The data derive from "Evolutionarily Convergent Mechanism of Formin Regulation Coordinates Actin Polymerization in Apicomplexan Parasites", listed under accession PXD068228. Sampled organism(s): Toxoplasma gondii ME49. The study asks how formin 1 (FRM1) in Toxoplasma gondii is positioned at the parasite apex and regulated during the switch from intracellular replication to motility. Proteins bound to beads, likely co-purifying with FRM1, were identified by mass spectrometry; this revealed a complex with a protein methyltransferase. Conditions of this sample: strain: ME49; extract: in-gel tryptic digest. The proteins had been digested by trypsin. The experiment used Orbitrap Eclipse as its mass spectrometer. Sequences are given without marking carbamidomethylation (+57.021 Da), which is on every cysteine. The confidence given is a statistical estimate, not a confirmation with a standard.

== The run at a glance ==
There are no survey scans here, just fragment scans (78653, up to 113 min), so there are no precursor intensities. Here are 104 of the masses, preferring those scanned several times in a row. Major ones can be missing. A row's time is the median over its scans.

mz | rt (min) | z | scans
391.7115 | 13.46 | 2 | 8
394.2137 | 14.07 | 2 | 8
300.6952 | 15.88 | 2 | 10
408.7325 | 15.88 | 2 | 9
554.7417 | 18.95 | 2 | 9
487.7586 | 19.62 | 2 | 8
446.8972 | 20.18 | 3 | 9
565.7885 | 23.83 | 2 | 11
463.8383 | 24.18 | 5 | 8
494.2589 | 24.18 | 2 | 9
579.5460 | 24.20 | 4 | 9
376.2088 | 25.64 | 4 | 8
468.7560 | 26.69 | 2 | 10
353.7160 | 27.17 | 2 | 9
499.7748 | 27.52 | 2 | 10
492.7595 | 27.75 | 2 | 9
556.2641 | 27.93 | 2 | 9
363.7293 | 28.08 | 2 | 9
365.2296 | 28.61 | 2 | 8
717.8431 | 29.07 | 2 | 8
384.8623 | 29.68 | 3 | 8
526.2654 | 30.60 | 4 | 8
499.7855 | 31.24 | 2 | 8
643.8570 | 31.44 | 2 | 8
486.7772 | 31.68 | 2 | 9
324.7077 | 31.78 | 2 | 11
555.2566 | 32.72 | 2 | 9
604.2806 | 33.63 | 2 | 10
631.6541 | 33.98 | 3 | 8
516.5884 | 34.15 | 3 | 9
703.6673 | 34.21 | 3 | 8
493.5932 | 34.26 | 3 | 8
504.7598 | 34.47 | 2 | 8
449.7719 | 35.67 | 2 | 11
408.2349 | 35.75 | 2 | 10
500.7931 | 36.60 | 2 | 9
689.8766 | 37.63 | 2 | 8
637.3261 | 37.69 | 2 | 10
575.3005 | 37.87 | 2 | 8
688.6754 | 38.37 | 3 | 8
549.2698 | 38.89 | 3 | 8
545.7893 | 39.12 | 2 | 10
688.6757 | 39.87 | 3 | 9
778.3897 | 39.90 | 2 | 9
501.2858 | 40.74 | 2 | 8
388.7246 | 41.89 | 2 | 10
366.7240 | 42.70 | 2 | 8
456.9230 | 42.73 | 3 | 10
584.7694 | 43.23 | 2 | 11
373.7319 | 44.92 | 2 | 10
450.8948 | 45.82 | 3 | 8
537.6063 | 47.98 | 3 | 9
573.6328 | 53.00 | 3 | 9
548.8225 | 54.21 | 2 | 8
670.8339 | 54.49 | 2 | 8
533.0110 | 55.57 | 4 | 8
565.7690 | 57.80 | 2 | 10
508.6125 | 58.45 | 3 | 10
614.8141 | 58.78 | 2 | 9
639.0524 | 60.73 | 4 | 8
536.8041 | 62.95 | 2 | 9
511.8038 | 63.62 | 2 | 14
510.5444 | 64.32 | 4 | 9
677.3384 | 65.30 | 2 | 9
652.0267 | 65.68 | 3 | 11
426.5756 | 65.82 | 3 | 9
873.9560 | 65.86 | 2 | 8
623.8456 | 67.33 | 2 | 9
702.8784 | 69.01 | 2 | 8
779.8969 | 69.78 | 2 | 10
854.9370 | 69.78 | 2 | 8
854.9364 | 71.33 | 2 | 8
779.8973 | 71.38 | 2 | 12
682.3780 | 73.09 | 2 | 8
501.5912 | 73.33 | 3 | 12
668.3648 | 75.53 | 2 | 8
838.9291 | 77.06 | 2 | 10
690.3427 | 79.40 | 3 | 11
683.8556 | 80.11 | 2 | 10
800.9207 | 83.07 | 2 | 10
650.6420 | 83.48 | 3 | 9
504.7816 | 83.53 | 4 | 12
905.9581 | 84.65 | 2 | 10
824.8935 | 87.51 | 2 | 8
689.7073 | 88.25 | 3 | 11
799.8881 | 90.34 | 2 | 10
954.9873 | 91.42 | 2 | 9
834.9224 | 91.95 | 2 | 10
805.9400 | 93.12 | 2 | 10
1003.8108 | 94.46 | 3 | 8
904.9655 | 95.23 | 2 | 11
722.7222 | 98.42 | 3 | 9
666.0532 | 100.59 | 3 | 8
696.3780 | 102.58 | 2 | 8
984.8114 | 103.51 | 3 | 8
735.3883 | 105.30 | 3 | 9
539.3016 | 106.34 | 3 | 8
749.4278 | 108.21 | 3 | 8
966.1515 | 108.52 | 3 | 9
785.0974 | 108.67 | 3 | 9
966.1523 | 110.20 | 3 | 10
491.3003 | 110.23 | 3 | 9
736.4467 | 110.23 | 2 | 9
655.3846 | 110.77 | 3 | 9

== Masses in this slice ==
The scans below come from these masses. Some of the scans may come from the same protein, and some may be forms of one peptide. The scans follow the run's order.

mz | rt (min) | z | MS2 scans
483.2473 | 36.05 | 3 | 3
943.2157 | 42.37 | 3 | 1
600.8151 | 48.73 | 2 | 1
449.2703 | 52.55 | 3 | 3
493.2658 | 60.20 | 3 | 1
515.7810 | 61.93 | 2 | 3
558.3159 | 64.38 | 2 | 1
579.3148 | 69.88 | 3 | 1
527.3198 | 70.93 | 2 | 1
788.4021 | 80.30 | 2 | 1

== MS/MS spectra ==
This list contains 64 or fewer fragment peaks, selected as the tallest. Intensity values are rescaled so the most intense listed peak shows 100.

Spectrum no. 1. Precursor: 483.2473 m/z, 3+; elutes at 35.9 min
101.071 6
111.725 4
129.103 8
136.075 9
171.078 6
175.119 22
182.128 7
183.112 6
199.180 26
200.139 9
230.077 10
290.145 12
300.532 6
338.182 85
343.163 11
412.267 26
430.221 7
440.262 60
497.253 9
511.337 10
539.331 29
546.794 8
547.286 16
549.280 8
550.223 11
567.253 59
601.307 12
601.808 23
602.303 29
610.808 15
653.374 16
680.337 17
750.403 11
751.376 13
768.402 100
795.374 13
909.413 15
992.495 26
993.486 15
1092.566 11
ID: RPSVVNDINDYR
How sure: firm
Protein: O-acyltransferase (TGME49_232730, A0A125YHI8)
Marked peaks: {"136.08": "imm(Y)", "175.12": "y1+", "230.08": "ND internal", "338.18": "y2+", "343.16": "NDI internal", "412.27": "a4+", "440.26": "b4+", "511.34": "a5+", "539.33": "b5+", "550.22": "y4-NH3+", "567.25": "y4+", "653.37": "b6+", "680.34": "y5+", "751.38": "b7-NH3+", "768.40": "b7+", "909.41": "y7+"}

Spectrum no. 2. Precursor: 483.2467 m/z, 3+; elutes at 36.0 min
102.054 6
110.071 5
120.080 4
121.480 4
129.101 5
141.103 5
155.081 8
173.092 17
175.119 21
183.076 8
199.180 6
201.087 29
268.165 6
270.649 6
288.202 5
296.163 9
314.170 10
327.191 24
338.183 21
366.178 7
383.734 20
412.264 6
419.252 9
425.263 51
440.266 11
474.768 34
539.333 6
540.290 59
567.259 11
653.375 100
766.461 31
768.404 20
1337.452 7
The same precursor as scan 1 and at about the same time. Recurring here: that scan's b4+, b5+, b6+, b7+, y1+, y2+ and y4+.
ID: RPSVVNDINDYR
How sure: firm
Protein: O-acyltransferase (TGME49_232730, A0A125YHI8)
Marked peaks: {"175.12": "y1+", "327.19": "b6++", "338.18": "y2+", "440.27": "b4+", "539.33": "b5+", "567.26": "y4+", "653.38": "b6+", "768.40": "b7+"}

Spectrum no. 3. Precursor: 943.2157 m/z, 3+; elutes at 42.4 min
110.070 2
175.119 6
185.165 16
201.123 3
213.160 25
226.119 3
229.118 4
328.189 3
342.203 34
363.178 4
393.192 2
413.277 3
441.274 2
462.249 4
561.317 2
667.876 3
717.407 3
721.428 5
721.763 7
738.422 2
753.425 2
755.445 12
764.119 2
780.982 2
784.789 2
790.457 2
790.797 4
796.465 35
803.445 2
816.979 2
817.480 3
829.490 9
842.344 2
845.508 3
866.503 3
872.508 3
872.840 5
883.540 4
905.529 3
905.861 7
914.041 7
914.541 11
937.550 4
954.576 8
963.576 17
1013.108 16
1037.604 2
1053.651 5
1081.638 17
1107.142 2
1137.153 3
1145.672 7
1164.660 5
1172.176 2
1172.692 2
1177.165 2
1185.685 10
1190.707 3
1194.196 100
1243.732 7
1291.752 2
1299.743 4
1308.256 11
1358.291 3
ID: LDLLPNQLKTALSVQMPLRAHVLTR
How sure: tentative
Protein: Bifunctional protein FolC subfamily protein (TGME49_271350, S8F4S9), if the peptide is right
Marked peaks: {"110.07": "imm(H)", "175.12": "y1+", "201.12": "a2+", "229.12": "b2+", "342.20": "b3+", "829.49": "y22+++", "905.53": "y24+++", "905.86": "y24+++ iso1", "937.55": "precursor-NH3+++", "1081.64": "y19++", "1243.73": "y22++", "1291.75": "y23-NH3++"}

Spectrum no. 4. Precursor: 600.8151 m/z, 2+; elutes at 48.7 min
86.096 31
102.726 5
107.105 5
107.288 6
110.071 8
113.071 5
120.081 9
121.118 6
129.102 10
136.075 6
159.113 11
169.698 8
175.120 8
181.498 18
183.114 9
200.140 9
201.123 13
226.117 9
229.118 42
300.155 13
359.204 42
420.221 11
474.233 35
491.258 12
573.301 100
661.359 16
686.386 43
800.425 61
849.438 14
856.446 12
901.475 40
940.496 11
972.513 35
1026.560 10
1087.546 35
ID: LDATNIVDSPR
How sure: firm
Protein: Bifunctional protein FolC subfamily protein (TGME49_271350, S8F4S9)
Marked peaks: {"86.10": "imm(L/I)", "175.12": "y1+", "201.12": "a2+", "229.12": "b2+", "300.16": "b3+", "359.20": "y3+", "474.23": "y4+", "573.30": "y5+", "686.39": "y6+", "800.43": "y7+", "901.48": "y8+", "972.51": "y9+", "1087.55": "y10+"}

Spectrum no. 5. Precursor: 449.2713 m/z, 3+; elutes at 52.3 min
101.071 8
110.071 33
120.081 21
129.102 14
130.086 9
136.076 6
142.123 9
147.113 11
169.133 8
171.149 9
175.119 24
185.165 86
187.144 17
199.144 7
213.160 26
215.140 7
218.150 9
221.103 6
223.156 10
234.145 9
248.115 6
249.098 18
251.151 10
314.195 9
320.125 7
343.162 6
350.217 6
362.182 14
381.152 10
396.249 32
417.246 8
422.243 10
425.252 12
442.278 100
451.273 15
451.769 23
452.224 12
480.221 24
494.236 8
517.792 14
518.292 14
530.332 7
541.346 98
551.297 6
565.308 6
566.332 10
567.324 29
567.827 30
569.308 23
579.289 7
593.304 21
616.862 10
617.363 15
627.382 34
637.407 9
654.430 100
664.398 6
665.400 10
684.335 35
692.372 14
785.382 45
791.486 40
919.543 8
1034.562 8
ID: IVVDQHIVPVAR
How sure: firm
Protein: O-acyltransferase (TGME49_232730, A0A125YHI8)
Marked peaks: {"101.07": "imm(Q)", "110.07": "imm(H)", "171.15": "VV-CO internal", "175.12": "y1+", "185.17": "a2+", "199.14": "VV internal", "213.16": "b2+", "223.16": "HI-CO internal", "251.15": "HI internal", "343.16": "VDQ internal", "350.22": "HIV internal", "381.15": "DQH internal", "396.25": "y7++", "425.25": "y4-NH3+", "442.28": "y4+", "451.77": "y8-NH3++", "480.22": "VDQH internal", "494.24": "DQHI internal", "517.79": "y9++", "518.29": "y9++ iso1", "541.35": "y5+", "567.32": "y10++", "567.83": "y10++ iso1", "616.86": "y11++", "617.36": "y11++ iso1", "637.41": "y6-NH3+", "654.43": "y6+", "692.37": "b6+", "791.49": "y7+", "919.54": "y8+"}

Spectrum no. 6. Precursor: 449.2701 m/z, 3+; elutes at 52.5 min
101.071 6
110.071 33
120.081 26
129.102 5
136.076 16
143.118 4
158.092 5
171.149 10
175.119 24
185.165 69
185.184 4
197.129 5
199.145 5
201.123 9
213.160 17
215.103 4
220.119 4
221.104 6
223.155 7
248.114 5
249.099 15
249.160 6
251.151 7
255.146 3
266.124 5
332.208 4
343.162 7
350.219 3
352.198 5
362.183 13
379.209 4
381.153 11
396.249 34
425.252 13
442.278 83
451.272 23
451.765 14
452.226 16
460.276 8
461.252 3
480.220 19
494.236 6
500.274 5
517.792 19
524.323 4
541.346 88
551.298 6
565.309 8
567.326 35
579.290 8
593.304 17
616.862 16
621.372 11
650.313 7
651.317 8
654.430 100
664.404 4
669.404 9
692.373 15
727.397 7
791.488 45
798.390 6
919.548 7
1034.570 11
The same precursor as scan 5 and at about the same time. Shared peaks include scan 5's y5+, y6+, y7+, y7++, y8+, y9++, y10++ and y11++.
ID: IVVDQHIVPVAR
How sure: firm
Protein: O-acyltransferase (TGME49_232730, A0A125YHI8)
Marked peaks: {"101.07": "imm(Q)", "110.07": "imm(H)", "158.09": "y1-NH3+", "171.15": "VV-CO internal", "175.12": "y1+", "185.17": "a2+", "197.13": "VP internal", "199.15": "VV internal", "213.16": "b2+", "215.10": "VD internal", "223.16": "HI-CO internal", "251.15": "HI internal", "266.12": "QH internal", "343.16": "VDQ internal", "350.22": "HIV internal", "379.21": "QHI internal", "381.15": "DQH internal", "396.25": "y7++", "425.25": "y4-NH3+", "442.28": "y4+", "451.77": "y8-NH3++", "460.28": "y8++", "480.22": "VDQH internal", "494.24": "DQHI internal", "517.79": "y9++", "524.32": "y5-NH3+", "541.35": "y5+", "567.33": "y10++", "616.86": "y11++", "654.43": "y6+", "692.37": "b6+", "791.49": "y7+", "919.55": "y8+", "1034.57": "y9+"}

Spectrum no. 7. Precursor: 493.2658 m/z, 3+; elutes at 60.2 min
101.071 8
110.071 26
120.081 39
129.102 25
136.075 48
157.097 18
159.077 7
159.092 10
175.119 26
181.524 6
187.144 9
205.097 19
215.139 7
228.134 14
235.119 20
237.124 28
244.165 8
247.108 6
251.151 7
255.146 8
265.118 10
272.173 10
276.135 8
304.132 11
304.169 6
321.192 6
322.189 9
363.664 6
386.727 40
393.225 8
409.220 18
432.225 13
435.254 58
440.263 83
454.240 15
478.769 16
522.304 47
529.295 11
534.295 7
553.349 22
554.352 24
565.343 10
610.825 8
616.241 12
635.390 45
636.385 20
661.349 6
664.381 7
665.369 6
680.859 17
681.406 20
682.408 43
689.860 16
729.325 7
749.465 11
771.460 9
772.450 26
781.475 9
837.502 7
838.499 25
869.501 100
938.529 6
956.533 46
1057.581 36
ID: VGTYTSPHILSFR
How sure: firm
Protein: Bifunctional protein FolC subfamily protein (TGME49_271350, S8F4S9)
Marked peaks: {"110.07": "imm(H)", "120.08": "imm(F)", "129.10": "a2+", "136.08": "imm(Y)", "157.10": "b2+", "159.08": "GT internal", "175.12": "y1+", "235.12": "PH internal", "237.12": "TY-CO internal", "247.11": "TY-H2O internal", "251.15": "HI internal", "265.12": "TY internal", "322.19": "y2+", "386.73": "y6++", "409.22": "y3+", "435.25": "y7++", "478.77": "y8++", "522.30": "y4+", "529.30": "y9++", "610.83": "y10++", "635.39": "y5+", "661.35": "y11++", "680.86": "y12-H2O++", "689.86": "y12++", "772.45": "y6+", "869.50": "y7+", "938.53": "y8-H2O+", "956.53": "y8+", "1057.58": "y9+"}
Probable co-eluting peptide: FGVQIPAPR, charge 2, m/z 492.78; its peaks: b2+ 205.10, y2+ 272.17, b4+ 432.23, y4+ 440.26, y5+ 553.35, y6+ 681.41

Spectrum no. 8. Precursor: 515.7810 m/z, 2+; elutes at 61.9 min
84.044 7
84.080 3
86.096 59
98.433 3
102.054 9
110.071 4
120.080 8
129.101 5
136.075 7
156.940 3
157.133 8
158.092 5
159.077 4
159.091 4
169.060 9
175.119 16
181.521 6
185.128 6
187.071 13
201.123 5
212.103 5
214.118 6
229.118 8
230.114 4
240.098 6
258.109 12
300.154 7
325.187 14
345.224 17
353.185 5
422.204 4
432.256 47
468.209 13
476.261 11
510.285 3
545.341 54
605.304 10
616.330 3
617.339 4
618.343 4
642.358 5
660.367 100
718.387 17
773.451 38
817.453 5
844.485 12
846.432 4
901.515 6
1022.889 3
ID: EQLEVEKR
How sure: firm
Protein: Centrosome-associated protein CEP250L1 (CEP250L1, S8F3G6)
Marked peaks: {"84.04": "imm(E-H2O)", "84.08": "imm(K-NH3)", "86.10": "imm(L/I)", "102.05": "a1+", "158.09": "y1-NH3+", "175.12": "y1+", "201.12": "EV-CO internal", "229.12": "EV internal", "230.11": "a2+", "240.10": "b2-H2O+", "258.11": "b2+", "353.19": "b3-H2O+", "432.26": "y3+", "642.36": "y5-H2O+", "660.37": "y5+", "773.45": "y6+", "901.52": "y7+"}

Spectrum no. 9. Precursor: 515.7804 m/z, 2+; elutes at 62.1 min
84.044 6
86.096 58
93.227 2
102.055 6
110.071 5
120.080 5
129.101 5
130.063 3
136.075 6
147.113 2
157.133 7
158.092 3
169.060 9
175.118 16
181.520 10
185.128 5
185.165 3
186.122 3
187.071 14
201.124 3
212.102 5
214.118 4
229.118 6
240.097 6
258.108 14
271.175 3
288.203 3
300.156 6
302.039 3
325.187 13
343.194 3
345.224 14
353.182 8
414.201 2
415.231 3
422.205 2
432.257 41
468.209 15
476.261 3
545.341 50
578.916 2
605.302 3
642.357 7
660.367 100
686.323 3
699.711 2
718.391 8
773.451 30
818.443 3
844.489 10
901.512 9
Same precursor as scan 8 and at about the same time. Recurring here: that scan's b2+, y1+, y3+, y5+, y6+ and y7+.
ID: EQLEVEKR
How sure: firm
Protein: Centrosome-associated protein CEP250L1 (CEP250L1, S8F3G6)
Marked peaks: {"84.04": "imm(E-H2O)", "86.10": "imm(L/I)", "102.06": "a1+", "158.09": "y1-NH3+", "175.12": "y1+", "201.12": "EV-CO internal", "229.12": "EV internal", "240.10": "b2-H2O+", "258.11": "b2+", "343.19": "a3+", "353.18": "b3-H2O+", "415.23": "y3-NH3+", "432.26": "y3+", "642.36": "y5-H2O+", "660.37": "y5+", "773.45": "y6+", "901.51": "y7+"}

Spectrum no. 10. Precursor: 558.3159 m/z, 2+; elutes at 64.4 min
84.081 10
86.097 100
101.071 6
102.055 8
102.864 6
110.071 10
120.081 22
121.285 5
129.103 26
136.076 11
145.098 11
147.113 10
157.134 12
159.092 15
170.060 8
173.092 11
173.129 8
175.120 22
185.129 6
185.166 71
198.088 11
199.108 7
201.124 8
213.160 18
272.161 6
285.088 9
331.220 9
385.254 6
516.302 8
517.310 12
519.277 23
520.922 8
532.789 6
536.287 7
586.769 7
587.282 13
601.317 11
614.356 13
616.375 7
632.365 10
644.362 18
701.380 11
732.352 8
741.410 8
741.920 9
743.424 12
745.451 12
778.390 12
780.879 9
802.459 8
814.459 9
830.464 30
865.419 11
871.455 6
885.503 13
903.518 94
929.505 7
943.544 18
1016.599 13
ID: TALSVQMPLR
How sure: firm
Protein: Bifunctional protein FolC subfamily protein (TGME49_271350, S8F4S9)
Marked peaks: {"86.10": "imm(L/I)", "101.07": "imm(Q)", "145.10": "a2+", "173.09": "b2+", "175.12": "y1+", "272.16": "ALS internal", "385.25": "y3+", "516.30": "y4+", "644.36": "y5+", "743.42": "y6+", "830.46": "y7+", "943.54": "y8+"}

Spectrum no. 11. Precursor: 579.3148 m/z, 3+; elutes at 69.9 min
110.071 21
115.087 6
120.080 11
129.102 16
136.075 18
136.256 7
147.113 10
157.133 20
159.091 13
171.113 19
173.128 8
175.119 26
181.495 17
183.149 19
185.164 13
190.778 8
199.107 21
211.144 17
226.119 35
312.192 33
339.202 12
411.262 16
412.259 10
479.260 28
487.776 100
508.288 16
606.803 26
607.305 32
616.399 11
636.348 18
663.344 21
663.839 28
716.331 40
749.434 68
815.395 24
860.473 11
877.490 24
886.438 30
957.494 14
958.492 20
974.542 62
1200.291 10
ID: TPLVLGPTAAVHPCFR
How sure: firm
Protein: Bifunctional protein FolC subfamily protein (TGME49_271350, S8F4S9)
Marked peaks: {"110.07": "imm(H)", "120.08": "imm(F)", "171.11": "a2+", "175.12": "y1+", "199.11": "b2+", "312.19": "b3+", "411.26": "b4+", "606.80": "y11++", "607.31": "y11++ iso1", "663.34": "y12++", "716.33": "y5+", "815.40": "y6+", "886.44": "y7+"}

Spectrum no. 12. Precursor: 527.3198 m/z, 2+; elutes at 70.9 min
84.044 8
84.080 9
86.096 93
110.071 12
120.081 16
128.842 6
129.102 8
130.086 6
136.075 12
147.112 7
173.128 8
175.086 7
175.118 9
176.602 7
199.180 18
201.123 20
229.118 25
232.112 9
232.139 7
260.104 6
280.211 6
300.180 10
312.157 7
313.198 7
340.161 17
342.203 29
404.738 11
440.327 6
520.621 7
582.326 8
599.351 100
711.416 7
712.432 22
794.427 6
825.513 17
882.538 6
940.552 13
ID: LDLLPNQLK
How sure: firm
Protein: Bifunctional protein FolC subfamily protein (TGME49_271350, S8F4S9)
Marked peaks: {"84.04": "imm(Q-NH3)", "84.08": "imm(K-NH3)", "86.10": "imm(L/I)", "129.10": "y1-H2O+", "130.09": "y1-NH3+", "147.11": "y1+", "201.12": "a2+", "229.12": "b2+", "300.18": "y5++", "340.16": "PNQ internal", "342.20": "b3+", "582.33": "y5-NH3+", "599.35": "y5+", "712.43": "y6+", "794.43": "b7+", "825.51": "y7+", "940.55": "y8+"}

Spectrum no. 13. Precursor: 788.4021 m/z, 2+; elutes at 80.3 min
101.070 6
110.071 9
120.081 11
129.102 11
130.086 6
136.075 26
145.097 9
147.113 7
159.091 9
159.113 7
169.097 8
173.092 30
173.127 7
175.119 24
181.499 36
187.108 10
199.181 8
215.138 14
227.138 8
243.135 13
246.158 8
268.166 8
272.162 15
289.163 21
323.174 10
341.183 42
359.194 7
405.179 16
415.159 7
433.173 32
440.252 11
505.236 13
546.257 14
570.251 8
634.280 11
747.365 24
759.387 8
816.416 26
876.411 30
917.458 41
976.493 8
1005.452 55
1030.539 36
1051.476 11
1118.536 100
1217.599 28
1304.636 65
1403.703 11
ID: TAVSVLEELETDNR
How sure: good
Protein: Bifunctional protein FolC subfamily protein (TGME49_271350, S8F4S9)
Marked peaks: {"145.10": "a2+", "159.11": "VS-CO internal", "169.10": "VS-H2O internal", "173.09": "b2+", "175.12": "y1+", "187.11": "VS internal", "215.14": "LE-CO internal", "243.14": "LE internal", "272.16": "b3+", "289.16": "y2+", "341.18": "b4-H2O+", "359.19": "b4+", "440.25": "b5-H2O+", "505.24": "y4+", "634.28": "y5+", "747.37": "y6+", "876.41": "y7+", "1005.45": "y8+", "1118.54": "y9+", "1217.60": "y10+", "1304.64": "y11+", "1403.70": "y12+"}

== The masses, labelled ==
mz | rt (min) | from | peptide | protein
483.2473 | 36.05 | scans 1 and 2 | RPSVVNDINDYR | O-acyltransferase (A0A125YHI8)
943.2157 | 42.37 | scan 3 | LDLLPNQLKTALSVQMPLRAHVLTR (uncertain) | Bifunctional protein FolC subfamily protein (S8F4S9), if the peptide is right
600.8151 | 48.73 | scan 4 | LDATNIVDSPR | Bifunctional protein FolC subfamily protein (S8F4S9)
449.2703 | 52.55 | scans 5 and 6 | IVVDQHIVPVAR | O-acyltransferase (A0A125YHI8)
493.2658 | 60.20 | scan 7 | VGTYTSPHILSFR | Bifunctional protein FolC subfamily protein (S8F4S9)
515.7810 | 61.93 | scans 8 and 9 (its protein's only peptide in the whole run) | EQLEVEKR | CEP250L1 (rests on one peptide)
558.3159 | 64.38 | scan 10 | TALSVQMPLR | Bifunctional protein FolC subfamily protein (S8F4S9)
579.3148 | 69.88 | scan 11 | TPLVLGPTAAVHPCFR | Bifunctional protein FolC subfamily protein (S8F4S9)
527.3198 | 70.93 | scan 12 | LDLLPNQLK | Bifunctional protein FolC subfamily protein (S8F4S9)
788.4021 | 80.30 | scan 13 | TAVSVLEELETDNR | Bifunctional protein FolC subfamily protein (S8F4S9)

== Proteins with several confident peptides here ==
- Scans 1, 2, 5 and 6: 2 peptides of O-acyltransferase (TGME49_232730, A0A125YHI8). These scans cover residues 84-95 and 329-340 of its 540 residues.
- Scans 4, 7, 10, 11, 12 and 13: 6 peptides of Bifunctional protein FolC subfamily protein (TGME49_271350, S8F4S9). These scans cover residues 74-86, 151-161, 195-210, 250-268 and 411-424 of its 553 residues. Scan 3 may belong here too.